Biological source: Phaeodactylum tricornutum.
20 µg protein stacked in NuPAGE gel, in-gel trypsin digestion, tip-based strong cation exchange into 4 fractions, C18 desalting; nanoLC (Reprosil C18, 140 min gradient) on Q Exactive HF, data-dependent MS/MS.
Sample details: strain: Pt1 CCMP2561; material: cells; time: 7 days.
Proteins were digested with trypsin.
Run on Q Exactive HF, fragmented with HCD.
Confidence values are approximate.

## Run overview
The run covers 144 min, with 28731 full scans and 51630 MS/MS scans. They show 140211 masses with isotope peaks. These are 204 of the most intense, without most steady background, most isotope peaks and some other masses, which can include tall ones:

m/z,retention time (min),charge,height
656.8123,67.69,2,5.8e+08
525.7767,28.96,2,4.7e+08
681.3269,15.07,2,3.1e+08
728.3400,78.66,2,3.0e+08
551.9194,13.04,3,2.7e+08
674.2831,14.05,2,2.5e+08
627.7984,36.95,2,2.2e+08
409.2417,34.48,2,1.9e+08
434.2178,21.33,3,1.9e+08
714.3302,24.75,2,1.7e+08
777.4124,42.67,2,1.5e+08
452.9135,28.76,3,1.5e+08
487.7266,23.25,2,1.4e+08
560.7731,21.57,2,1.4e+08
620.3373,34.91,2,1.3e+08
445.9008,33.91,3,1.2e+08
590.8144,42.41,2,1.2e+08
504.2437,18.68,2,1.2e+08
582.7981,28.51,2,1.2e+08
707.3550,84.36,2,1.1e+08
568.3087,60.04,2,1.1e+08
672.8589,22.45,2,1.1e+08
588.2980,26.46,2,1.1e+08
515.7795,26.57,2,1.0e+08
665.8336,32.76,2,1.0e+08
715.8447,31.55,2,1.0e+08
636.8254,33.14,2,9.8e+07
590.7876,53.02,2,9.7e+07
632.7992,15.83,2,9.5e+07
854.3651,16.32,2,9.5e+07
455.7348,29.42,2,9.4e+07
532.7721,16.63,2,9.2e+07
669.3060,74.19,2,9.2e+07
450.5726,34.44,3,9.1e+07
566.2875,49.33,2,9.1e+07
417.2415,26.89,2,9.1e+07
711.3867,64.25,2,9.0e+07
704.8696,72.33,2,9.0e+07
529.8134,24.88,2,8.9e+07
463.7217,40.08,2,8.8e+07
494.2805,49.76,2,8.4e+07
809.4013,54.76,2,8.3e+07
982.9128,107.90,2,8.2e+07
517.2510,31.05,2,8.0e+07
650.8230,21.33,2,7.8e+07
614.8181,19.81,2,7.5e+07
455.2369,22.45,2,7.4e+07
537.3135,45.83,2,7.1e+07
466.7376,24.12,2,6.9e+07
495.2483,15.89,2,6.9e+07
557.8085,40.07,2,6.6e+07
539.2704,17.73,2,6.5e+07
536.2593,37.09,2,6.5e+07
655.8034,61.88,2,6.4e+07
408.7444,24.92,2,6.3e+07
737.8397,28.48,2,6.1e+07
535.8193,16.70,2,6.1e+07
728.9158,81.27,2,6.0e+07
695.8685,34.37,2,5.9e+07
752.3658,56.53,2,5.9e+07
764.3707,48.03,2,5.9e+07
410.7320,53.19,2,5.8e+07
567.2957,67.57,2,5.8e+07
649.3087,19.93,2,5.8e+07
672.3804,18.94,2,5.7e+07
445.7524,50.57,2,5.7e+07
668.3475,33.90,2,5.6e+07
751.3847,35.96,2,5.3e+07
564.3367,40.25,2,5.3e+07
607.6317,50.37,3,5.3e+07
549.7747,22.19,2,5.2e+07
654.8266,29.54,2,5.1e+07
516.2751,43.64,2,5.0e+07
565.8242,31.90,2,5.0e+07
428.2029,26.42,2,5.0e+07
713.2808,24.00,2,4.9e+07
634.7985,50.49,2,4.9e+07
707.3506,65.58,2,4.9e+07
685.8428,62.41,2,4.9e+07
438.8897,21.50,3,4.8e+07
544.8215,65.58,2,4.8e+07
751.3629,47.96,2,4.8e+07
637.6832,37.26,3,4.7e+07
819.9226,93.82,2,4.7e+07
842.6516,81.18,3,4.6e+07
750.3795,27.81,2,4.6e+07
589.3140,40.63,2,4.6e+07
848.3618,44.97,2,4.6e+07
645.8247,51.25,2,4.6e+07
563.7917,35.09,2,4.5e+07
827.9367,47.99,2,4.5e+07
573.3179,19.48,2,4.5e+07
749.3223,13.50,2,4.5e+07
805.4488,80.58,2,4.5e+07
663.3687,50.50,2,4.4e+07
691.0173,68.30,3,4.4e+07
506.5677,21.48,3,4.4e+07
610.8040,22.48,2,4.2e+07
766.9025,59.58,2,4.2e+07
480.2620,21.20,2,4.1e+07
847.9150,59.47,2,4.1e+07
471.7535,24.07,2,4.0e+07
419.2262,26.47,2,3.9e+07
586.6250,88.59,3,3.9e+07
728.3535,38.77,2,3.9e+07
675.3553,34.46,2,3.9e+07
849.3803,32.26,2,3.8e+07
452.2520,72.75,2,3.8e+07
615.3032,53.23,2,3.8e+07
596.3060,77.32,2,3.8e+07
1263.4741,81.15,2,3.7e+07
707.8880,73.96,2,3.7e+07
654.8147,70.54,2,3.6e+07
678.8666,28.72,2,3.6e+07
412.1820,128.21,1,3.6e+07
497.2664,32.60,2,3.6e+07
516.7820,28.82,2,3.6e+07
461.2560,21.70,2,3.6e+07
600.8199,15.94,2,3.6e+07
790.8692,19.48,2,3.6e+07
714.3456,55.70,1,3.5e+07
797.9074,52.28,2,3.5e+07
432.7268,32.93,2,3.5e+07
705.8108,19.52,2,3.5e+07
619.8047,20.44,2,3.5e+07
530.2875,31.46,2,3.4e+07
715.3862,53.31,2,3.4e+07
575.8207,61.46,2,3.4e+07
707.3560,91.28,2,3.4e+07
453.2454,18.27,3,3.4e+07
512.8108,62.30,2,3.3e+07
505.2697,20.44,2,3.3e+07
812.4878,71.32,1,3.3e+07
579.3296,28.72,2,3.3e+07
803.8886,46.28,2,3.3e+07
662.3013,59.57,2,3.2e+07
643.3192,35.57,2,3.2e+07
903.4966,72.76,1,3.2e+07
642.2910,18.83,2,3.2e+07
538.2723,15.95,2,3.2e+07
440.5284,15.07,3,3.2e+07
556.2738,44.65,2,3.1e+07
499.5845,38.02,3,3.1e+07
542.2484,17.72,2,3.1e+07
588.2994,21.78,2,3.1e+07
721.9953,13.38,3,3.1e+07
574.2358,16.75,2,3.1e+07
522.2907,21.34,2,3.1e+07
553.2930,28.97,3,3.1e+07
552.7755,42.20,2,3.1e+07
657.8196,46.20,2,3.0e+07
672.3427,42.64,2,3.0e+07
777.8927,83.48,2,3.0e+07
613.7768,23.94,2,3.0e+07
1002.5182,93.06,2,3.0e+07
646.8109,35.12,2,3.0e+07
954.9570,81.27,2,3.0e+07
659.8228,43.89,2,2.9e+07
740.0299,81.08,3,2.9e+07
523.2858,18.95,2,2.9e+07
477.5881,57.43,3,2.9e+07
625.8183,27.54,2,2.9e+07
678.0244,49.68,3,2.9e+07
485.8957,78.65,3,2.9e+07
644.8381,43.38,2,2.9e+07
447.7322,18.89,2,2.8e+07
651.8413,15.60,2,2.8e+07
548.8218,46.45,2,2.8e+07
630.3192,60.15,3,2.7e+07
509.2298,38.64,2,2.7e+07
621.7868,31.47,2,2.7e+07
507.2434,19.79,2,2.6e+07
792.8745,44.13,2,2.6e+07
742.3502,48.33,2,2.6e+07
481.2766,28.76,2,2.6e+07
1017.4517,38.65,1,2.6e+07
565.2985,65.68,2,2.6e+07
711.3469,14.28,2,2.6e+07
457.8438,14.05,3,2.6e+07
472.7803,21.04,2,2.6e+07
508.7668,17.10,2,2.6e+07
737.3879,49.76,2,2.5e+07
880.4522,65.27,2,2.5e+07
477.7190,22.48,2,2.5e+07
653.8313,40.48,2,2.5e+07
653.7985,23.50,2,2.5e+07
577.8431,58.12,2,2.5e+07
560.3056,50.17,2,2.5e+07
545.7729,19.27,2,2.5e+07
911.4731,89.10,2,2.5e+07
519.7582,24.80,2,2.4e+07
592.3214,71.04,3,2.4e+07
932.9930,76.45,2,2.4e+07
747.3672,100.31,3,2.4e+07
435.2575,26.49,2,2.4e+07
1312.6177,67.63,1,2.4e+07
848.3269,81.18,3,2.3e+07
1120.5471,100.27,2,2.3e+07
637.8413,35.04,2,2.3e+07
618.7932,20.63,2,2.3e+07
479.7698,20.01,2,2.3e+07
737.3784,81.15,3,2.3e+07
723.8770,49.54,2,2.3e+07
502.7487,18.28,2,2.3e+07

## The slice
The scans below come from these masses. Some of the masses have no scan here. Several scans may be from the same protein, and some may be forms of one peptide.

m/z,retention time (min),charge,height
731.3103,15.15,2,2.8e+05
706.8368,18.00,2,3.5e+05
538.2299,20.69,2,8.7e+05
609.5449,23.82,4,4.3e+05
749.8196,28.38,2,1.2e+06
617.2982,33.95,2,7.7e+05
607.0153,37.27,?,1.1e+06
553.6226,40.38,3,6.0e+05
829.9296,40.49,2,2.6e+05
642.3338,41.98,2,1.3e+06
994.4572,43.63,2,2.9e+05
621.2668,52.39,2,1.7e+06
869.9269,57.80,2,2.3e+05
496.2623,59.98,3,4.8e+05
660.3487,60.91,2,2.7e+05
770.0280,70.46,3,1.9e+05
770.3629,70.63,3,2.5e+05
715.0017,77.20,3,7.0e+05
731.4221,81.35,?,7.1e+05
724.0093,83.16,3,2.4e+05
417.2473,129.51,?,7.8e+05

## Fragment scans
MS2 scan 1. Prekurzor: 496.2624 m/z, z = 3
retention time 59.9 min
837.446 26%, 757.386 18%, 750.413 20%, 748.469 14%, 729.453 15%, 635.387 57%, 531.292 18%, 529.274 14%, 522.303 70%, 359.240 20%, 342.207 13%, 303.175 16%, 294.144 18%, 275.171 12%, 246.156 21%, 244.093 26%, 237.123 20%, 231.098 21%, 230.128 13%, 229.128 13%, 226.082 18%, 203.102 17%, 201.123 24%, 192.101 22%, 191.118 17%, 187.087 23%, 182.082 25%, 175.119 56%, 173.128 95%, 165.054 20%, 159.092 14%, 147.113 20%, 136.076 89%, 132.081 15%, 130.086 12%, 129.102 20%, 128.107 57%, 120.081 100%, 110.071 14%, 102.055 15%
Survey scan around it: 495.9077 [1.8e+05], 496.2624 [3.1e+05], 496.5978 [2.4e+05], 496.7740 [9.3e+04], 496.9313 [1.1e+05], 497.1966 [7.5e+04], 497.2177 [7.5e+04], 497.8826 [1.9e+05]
Matches:
1. SLTESLVDLTGHSK 0.90
Labelled peaks: [(102.055, "immonium E"), (110.071, "immonium H"), (129.102, "y1-H2O"), (130.086, "y1-NH3"), (147.113, "y1"), (173.128, "a2"), (201.123, "b2"), (529.274, "y5"), (757.386, "y7")]

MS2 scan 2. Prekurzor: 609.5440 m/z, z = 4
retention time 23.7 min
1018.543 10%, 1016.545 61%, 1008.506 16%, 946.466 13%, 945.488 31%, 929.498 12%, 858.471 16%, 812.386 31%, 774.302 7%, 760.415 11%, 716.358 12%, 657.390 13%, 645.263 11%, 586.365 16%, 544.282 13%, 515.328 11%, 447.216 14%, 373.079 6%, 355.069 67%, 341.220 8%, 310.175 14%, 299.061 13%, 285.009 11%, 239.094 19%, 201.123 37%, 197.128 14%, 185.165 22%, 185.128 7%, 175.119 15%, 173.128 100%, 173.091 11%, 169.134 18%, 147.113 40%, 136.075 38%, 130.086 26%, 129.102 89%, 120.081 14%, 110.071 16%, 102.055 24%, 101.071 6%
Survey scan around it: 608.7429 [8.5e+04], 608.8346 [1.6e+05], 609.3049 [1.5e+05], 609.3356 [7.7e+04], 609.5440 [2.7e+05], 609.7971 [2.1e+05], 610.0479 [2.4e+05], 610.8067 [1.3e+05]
Matches:
1. TGHSDFEESTTAVKPLTDDEKK 0.60
Labelled peaks: [(102.055, "immonium E"), (110.071, "immonium H"), (120.081, "immonium F"), (129.102, "y1-H2O"), (130.086, "y1-NH3"), (147.113, "y1"), (645.263, "b6"), (774.302, "b7"), (812.386, "prec^3"), (945.488, "y8")]

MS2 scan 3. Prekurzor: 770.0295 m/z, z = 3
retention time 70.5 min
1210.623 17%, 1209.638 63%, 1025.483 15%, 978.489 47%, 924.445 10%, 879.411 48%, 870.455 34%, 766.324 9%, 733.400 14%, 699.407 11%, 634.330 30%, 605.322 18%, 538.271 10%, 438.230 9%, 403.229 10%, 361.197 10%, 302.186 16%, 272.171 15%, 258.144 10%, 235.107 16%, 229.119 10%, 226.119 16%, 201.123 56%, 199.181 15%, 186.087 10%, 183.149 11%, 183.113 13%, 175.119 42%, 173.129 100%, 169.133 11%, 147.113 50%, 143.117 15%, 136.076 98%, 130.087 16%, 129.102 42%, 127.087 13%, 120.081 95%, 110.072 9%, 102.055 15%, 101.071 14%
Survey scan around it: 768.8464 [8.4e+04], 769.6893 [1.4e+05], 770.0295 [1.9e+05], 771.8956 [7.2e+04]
Matches:
1. SLDDFGDGGAYPEIHVAQYPR with an M+1 precursor 0.90
Labelled peaks: [(101.071, "immonium Q"), (102.055, "immonium E"), (110.072, "immonium H"), (120.081, "immonium F"), (136.076, "immonium Y"), (173.129, "a2"), (175.119, "y1"), (183.113, "b2-H2O"), (186.087, "internal GGA"), (201.123, "b2"), (229.119, "internal LD"), (235.107, "internal AY"), (272.171, "y2"), (605.322, "y10^2"), (634.330, "y5"), (733.400, "y6"), (870.455, "y7"), (1209.638, "y10")]

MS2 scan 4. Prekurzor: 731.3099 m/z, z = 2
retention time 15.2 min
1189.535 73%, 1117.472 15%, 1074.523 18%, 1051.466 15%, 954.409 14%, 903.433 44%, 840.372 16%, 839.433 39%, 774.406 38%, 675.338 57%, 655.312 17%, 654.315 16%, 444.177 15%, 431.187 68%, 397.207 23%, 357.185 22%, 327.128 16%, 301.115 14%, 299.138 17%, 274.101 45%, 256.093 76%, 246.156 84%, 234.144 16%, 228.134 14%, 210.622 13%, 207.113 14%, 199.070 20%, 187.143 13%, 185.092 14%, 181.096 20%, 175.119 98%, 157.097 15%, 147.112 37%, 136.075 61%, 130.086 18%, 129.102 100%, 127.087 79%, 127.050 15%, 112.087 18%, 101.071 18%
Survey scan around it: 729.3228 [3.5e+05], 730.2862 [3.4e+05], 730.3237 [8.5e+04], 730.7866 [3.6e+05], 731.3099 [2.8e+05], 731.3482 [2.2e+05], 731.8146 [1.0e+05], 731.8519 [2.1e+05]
Matches:
1. GDTAYNADEQYSK 0.99
Labelled peaks: [(101.071, "immonium Q"), (129.102, "y1-H2O"), (130.086, "y1-NH3"), (136.075, "immonium Y"), (147.112, "y1"), (234.144, "y2"), (256.093, "b3-H2O"), (274.101, "b3"), (301.115, "internal NAD"), (327.128, "b4-H2O"), (397.207, "y3"), (654.315, "y5"), (840.372, "y7"), (954.409, "y8"), (1117.472, "y9")]

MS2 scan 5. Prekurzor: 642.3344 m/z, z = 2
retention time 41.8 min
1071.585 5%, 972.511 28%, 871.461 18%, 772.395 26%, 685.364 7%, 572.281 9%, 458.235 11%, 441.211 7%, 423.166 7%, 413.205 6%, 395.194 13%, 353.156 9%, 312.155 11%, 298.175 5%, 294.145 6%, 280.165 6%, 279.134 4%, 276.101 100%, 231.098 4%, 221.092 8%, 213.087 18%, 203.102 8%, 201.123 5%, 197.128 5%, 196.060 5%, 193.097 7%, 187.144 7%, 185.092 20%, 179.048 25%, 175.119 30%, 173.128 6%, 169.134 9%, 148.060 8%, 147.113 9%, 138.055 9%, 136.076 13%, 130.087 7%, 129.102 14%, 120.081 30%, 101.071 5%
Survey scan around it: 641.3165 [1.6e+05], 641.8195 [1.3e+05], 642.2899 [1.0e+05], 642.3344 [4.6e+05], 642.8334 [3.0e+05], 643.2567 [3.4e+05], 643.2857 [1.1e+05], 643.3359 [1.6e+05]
Matches:
1. DPVTVSLNPADR 0.99
Labelled peaks: [(169.134, "internal PV-CO"), (173.128, "internal VT-CO"), (175.119, "y1"), (185.092, "a2"), (197.128, "internal PV"), (201.123, "internal VT"), (213.087, "b2"), (280.165, "internal PVT-H2O"), (294.145, "b3-H2O"), (298.175, "internal PVT"), (312.155, "b3"), (395.194, "b4-H2O"), (413.205, "b4"), (441.211, "y4-NH3"), (458.235, "y4"), (572.281, "y5"), (685.364, "y6"), (772.395, "y7"), (871.461, "y8"), (972.511, "y9"), (1071.585, "y10")]

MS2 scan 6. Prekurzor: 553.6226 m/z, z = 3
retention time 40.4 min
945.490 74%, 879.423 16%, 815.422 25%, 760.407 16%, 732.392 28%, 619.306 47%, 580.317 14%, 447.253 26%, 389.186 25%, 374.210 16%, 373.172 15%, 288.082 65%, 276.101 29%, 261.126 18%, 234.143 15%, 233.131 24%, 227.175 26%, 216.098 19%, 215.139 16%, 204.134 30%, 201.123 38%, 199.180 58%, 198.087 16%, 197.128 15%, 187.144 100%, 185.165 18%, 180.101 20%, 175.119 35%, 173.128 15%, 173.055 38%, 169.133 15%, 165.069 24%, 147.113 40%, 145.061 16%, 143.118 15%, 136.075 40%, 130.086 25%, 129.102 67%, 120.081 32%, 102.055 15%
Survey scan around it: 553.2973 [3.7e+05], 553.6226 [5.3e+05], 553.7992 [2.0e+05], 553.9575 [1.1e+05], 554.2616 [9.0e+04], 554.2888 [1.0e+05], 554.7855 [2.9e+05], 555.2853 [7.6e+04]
Matches:
1. DGDIVTIGQC[+57.0215]RPLSK 0.99
Labelled peaks: [(129.102, "y1-H2O"), (130.086, "y1-NH3"), (145.061, "a2"), (147.113, "y1"), (173.055, "b2"), (234.143, "y2"), (288.082, "b3"), (580.317, "y10^2"), (760.407, "y6"), (945.490, "y8")]
Looks chimeric with: LLM[+15.9949]IGDSGVGK, 2+, precursor 553.30. Ions: y2 204.134, b2 227.175, b3 374.210, y5 447.253, y7 619.306, y8 732.392, y9 879.423

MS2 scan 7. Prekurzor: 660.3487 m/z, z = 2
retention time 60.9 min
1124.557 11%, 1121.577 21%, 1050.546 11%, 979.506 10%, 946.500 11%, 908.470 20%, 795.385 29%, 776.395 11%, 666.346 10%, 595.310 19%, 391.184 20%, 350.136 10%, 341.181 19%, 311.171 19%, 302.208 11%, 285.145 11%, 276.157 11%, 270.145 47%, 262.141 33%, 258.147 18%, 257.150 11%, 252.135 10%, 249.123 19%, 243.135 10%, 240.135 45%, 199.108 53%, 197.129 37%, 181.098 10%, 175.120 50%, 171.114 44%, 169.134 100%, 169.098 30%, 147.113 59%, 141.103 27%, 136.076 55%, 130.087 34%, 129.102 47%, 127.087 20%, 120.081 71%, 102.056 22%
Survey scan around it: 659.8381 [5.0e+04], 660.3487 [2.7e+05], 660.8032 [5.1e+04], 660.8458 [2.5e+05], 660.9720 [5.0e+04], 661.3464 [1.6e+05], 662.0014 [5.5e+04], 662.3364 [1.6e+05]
Matches:
1. TPAAAIEASFVDK 0.99
Labelled peaks: [(102.056, "immonium E"), (120.081, "immonium F"), (129.102, "y1-H2O"), (130.087, "y1-NH3"), (141.103, "internal PA-CO"), (147.113, "y1"), (169.098, "internal PA"), (171.114, "a2"), (181.098, "b2-H2O"), (199.108, "b2"), (240.135, "internal PAA"), (243.135, "internal IE"), (252.135, "b3-H2O"), (262.141, "y2"), (270.145, "b3"), (311.171, "internal PAAA"), (341.181, "b4"), (595.310, "y5"), (666.346, "y6"), (795.385, "y7"), (908.470, "y8"), (979.506, "y9"), (1050.546, "y10"), (1121.577, "y11")]

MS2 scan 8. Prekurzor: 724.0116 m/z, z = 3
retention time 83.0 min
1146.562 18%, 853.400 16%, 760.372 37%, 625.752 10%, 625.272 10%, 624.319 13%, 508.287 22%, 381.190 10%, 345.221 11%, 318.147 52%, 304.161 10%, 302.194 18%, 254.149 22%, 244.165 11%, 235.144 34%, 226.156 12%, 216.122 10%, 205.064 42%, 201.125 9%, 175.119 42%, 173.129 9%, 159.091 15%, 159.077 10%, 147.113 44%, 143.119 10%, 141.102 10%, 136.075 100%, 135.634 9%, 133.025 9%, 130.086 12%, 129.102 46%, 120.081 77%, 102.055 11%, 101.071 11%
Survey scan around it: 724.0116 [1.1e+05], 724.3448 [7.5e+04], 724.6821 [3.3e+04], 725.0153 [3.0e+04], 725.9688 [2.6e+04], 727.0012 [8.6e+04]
Matches:
1. M[+15.9949]GIVYESDISDAIHDYAVR 0.90
Labelled peaks: [(102.055, "immonium E"), (136.075, "immonium Y"), (173.129, "internal IS-CO"), (175.119, "y1"), (201.125, "internal IS"), (205.064, "b2"), (254.149, "b3-CH4SO"), (318.147, "b3"), (345.221, "y3"), (508.287, "y4"), (760.372, "y6"), (1146.562, "y10")]

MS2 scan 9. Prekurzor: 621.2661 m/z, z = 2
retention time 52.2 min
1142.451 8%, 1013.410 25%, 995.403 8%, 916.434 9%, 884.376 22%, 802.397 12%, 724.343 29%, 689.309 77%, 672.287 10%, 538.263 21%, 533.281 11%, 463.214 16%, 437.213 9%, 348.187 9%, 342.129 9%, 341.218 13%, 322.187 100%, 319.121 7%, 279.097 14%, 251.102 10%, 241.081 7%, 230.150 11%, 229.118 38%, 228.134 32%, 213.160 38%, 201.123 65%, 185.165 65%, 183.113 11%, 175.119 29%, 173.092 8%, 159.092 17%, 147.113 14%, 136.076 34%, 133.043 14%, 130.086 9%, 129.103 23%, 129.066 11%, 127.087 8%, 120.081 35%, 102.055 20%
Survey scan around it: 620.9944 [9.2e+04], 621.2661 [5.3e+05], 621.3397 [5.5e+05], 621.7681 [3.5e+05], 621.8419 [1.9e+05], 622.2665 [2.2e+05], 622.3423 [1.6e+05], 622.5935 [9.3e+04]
Matches:
1. VEEC[+57.0215]WTDFR 0.99
Labelled peaks: [(102.055, "immonium E"), (120.081, "immonium F"), (133.043, "immonium C(cam)"), (159.092, "immonium W"), (175.119, "y1"), (201.123, "a2"), (229.118, "b2"), (322.187, "y2"), (437.213, "y3"), (538.263, "y4"), (724.343, "y5"), (884.376, "y6"), (995.403, "y7-H2O"), (1013.410, "y7"), (1142.451, "y8")]

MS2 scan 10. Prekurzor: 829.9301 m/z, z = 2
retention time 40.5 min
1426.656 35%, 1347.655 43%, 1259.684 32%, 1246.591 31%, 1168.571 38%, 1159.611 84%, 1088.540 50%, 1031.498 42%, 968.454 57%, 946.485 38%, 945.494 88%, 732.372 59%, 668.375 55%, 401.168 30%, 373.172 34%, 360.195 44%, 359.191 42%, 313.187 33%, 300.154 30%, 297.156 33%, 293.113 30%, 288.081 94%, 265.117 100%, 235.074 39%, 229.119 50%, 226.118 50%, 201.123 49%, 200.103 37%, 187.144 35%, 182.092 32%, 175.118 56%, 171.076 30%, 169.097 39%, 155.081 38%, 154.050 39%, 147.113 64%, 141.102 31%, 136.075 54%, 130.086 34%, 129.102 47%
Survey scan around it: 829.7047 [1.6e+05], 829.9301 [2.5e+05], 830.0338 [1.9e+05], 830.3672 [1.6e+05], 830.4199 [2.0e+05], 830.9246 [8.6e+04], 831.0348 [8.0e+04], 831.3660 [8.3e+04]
The same neutral mass as scan 6, at another charge and at about the same time. The peaks in common include that scan's b3, y1 and y8.
Matches:
1. DGDIVTIGQC[+57.0215]RPLSK 0.90
Labelled peaks: [(129.102, "y1-H2O"), (130.086, "y1-NH3"), (147.113, "y1"), (288.081, "b3"), (373.172, "a4"), (401.168, "b4"), (945.494, "y8"), (1159.611, "y10")]

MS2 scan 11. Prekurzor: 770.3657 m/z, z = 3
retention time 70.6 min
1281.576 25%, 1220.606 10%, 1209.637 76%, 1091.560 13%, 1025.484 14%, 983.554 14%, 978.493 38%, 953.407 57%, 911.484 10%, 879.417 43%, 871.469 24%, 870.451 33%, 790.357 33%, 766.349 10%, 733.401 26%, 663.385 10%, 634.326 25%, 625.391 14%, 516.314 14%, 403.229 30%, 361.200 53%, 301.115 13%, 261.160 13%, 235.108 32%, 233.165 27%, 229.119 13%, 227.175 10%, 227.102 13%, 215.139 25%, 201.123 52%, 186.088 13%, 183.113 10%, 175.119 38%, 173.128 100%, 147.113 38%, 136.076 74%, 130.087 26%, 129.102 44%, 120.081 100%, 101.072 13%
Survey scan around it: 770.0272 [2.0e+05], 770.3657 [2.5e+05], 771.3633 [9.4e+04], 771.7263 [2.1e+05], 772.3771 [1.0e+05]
Matches:
1. SLDDFGDGGAYPEIHVAQYPR with an M+2 precursor 0.90
Labelled peaks: [(101.072, "immonium Q"), (120.081, "immonium F"), (136.076, "immonium Y"), (173.128, "a2"), (175.119, "y1"), (183.113, "b2-H2O"), (186.088, "internal GGA"), (201.123, "b2"), (227.102, "internal PE"), (229.119, "internal LD"), (235.108, "internal AY"), (301.115, "internal DGGA"), (634.326, "y5"), (733.401, "y6"), (870.451, "y7"), (983.554, "y8"), (1209.637, "y10")]

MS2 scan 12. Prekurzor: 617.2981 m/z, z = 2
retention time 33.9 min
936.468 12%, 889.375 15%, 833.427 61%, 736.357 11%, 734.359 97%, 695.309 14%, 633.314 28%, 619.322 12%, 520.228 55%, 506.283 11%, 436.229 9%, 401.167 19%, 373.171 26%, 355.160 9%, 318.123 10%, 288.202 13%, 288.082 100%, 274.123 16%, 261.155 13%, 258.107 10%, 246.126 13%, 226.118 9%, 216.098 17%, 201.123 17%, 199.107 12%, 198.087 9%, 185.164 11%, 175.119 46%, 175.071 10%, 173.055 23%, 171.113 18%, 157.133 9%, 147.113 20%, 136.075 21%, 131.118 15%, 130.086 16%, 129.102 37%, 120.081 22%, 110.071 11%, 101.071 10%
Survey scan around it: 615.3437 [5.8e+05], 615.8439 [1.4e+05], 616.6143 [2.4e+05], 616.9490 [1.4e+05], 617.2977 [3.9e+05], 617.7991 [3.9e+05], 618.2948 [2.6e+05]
Against scan 10, this peptide measures about 425.26 Da lighter. Recurring here: scan 10's b3 and b4. Shifted by that mass: scan 10's y8 to 520.228 (y4 here), y10 to 734.359 (y6 here).
Matches:
1. DGDIVTIGQC[+57.0215]R 0.99
Labelled peaks: [(101.071, "immonium Q"), (171.113, "internal IG"), (173.055, "b2"), (175.119, "y1"), (201.123, "internal VT"), (288.082, "b3"), (318.123, "y2-NH3"), (373.171, "a4"), (401.167, "b4"), (520.228, "y4"), (633.314, "y5"), (734.359, "y6"), (833.427, "y7")]

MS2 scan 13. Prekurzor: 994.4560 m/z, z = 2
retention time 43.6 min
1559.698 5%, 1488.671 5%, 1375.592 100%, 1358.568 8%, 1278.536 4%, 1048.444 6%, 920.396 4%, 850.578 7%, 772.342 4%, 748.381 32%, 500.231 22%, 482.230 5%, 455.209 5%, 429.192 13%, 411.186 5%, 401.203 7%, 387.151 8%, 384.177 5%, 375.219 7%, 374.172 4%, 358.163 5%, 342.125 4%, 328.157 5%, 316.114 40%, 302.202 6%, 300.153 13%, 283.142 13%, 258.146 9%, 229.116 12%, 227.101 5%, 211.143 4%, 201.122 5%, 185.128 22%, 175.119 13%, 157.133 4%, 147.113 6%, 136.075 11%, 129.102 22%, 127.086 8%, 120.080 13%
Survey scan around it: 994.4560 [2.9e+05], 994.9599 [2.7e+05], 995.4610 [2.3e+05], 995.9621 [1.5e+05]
Matches:
1. AEDIALPTEEEEQSEAAR 0.90
Labelled peaks: [(157.133, "internal IA-CO"), (175.119, "y1"), (185.128, "internal IA"), (201.122, "internal DI-CO"), (211.143, "internal LP"), (229.116, "internal DI"), (300.153, "internal DIA"), (316.114, "b3"), (387.151, "internal EEQ"), (401.203, "a4"), (411.186, "b4-H2O"), (429.192, "b4"), (482.230, "b5-H2O"), (500.231, "b5"), (772.342, "y7-H2O"), (1048.444, "y9"), (1278.536, "y11"), (1358.568, "y12-NH3"), (1375.592, "y12"), (1488.671, "y13"), (1559.698, "y14")]

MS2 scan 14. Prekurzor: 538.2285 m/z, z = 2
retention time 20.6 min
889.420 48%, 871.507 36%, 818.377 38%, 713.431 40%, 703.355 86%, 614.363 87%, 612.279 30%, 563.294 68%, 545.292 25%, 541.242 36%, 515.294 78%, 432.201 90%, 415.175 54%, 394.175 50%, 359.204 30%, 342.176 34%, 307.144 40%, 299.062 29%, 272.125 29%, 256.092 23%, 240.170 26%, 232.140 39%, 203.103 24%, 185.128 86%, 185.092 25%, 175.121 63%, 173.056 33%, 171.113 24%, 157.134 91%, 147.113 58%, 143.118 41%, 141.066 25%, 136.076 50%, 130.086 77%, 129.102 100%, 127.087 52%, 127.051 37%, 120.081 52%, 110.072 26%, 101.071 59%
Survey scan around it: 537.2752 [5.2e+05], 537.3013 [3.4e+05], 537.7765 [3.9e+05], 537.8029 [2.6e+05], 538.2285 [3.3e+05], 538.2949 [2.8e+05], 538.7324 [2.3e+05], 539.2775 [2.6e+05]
Matches:
1. GDQYAFSC[+57.0215]K 0.99
Labelled peaks: [(101.071, "immonium Q"), (120.081, "immonium F"), (129.102, "y1-H2O"), (130.086, "y1-NH3"), (136.076, "immonium Y"), (147.113, "y1"), (173.056, "b2"), (307.144, "y2"), (394.175, "y3"), (541.242, "y4"), (612.279, "y5")]

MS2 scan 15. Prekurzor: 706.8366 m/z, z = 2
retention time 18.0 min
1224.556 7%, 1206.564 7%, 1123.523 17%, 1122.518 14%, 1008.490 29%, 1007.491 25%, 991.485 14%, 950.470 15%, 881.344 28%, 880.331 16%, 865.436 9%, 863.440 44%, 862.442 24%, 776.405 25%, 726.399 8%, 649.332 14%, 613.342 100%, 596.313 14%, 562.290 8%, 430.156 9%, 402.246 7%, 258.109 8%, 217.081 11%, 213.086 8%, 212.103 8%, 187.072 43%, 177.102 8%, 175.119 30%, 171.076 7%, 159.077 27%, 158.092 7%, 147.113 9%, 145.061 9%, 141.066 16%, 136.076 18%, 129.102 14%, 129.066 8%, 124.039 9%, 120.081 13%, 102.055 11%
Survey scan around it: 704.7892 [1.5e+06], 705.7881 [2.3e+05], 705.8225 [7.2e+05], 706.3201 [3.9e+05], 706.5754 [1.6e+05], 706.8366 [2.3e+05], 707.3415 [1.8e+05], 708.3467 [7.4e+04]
Matches:
1. GFSGAEGGVSGAGTTR with an M+2 precursor 0.90
Labelled peaks: [(102.055, "immonium E"), (120.081, "immonium F"), (158.092, "y1-NH3"), (175.119, "y1"), (177.102, "a2"), (562.290, "y6"), (649.332, "y7"), (862.442, "y10"), (863.440, "y10+i"), (991.485, "y11"), (1206.564, "y14")]

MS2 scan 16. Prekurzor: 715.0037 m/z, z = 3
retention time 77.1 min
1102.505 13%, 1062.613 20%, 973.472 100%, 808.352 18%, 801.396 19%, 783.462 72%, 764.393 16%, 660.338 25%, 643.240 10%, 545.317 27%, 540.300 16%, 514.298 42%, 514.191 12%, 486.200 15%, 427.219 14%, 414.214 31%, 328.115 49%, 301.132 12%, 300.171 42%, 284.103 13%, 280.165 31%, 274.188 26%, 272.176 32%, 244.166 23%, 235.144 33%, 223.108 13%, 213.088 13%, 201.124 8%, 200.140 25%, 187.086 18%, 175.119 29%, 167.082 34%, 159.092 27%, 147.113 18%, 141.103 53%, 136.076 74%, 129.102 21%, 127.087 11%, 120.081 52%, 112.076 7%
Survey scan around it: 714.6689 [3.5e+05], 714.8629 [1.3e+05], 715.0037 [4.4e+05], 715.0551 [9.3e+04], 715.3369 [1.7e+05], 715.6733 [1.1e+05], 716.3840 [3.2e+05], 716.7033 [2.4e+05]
Matches:
1. LWNIPDDWEPTDDKGNAR with an M+1 precursor 0.90
Labelled peaks: [(159.092, "immonium W"), (175.119, "y1"), (272.176, "a2"), (300.171, "b2"), (328.115, "internal PDD"), (414.214, "b3"), (514.191, "internal PDDW"), (545.317, "y5"), (643.240, "internal PDDWE"), (660.338, "y6"), (808.352, "y14^2"), (973.472, "y9"), (1102.505, "y10")]

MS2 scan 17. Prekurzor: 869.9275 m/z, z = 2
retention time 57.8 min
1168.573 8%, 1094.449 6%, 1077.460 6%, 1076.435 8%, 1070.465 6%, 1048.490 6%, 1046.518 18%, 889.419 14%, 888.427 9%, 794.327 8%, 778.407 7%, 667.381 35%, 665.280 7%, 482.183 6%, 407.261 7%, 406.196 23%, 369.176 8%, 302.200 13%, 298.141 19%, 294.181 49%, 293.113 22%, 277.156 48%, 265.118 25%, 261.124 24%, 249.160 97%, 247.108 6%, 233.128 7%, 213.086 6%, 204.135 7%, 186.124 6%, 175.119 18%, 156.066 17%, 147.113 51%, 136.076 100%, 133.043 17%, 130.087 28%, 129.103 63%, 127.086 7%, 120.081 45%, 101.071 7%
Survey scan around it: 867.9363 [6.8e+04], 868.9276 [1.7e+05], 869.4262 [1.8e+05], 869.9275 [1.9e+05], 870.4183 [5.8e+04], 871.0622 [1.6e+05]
Matches:
1. LYEYEDKEPYIFK with an M+2 precursor 0.99
Labelled peaks: [(120.081, "immonium F"), (129.103, "y1-H2O"), (130.087, "y1-NH3"), (136.076, "immonium Y"), (147.113, "y1"), (233.128, "internal PY-CO"), (249.160, "a2"), (261.124, "internal PY"), (265.118, "internal YE-CO"), (277.156, "b2"), (293.113, "internal YE"), (294.181, "y2"), (406.196, "b3"), (407.261, "y3"), (667.381, "y5"), (778.407, "y6-H2O"), (1070.465, "b8"), (1168.573, "y9")]

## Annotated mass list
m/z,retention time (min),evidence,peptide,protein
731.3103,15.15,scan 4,GDTAYNADEQYSK,SKI-interacting protein SKIP SNW domain-containing protein (B7FTX4)
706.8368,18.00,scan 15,GFSGAEGGVSGAGTTR with an M+2 precursor,SKI-interacting protein SKIP SNW domain-containing protein (B7FTX4)
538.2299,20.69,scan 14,GDQYAFSC[+57.0215]K,Coronin (B7FY56)
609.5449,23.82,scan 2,TGHSDFEESTTAVKPLTDDEKK (uncertain),"C2H2-type domain-containing protein (A0A8J9S3P4), if the peptide is right"
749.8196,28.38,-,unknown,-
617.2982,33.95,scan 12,DGDIVTIGQC[+57.0215]R,Small ribosomal subunit protein uS17 N-terminal domain-containing protein (B7G2U6)
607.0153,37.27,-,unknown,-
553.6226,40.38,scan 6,DGDIVTIGQC[+57.0215]RPLSK,Small ribosomal subunit protein uS17 N-terminal domain-containing protein (B7G2U6)
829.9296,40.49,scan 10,DGDIVTIGQC[+57.0215]RPLSK,Small ribosomal subunit protein uS17 N-terminal domain-containing protein (B7G2U6)
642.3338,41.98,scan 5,DPVTVSLNPADR,Coronin (B7FY56)
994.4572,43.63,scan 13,AEDIALPTEEEEQSEAAR,SKI-interacting protein SKIP SNW domain-containing protein (B7FTX4)
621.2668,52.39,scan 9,VEEC[+57.0215]WTDFR,Coronin (B7FY56)
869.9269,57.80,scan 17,LYEYEDKEPYIFK with an M+2 precursor,Coronin (B7FY56)
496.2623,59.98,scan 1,SLTESLVDLTGHSK,Coronin (B7FY56)
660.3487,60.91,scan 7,TPAAAIEASFVDK,Small ribosomal subunit protein uS17 N-terminal domain-containing protein (B7G2U6)
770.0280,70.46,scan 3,SLDDFGDGGAYPEIHVAQYPR with an M+1 precursor,SKI-interacting protein SKIP SNW domain-containing protein (B7FTX4)
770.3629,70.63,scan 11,SLDDFGDGGAYPEIHVAQYPR with an M+2 precursor,SKI-interacting protein SKIP SNW domain-containing protein (B7FTX4)
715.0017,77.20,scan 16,LWNIPDDWEPTDDKGNAR with an M+1 precursor,Coronin (B7FY56)
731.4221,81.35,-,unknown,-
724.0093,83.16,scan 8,M[+15.9949]GIVYESDISDAIHDYAVR,C2H2-type domain-containing protein (A0A8J9S3P4)
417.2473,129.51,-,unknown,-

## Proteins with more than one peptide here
- Scans 1, 5, 9, 14, 16 and 17: 6 peptides of Coronin (PHATRDRAFT_45580, B7FY56). These scans cover residues 19-27, 106-123, 127-140, 194-202, 300-312 and 394-405 of its 450 residues.
- Scans 3, 4, 11, 13 and 15: 4 peptides of SKI-interacting protein SKIP SNW domain-containing protein (PHATRDRAFT_26061, B7FTX4). These scans cover residues 82-102, 172-189, 499-511 and 525-540 of its 552 residues.
- Scans 6, 7, 10 and 12: 3 peptides of Small ribosomal subunit protein uS17 N-terminal domain-containing protein (PHATRDRAFT_28562, B7G2U6). These scans cover residues 53-65 and 128-142 of its 166 residues.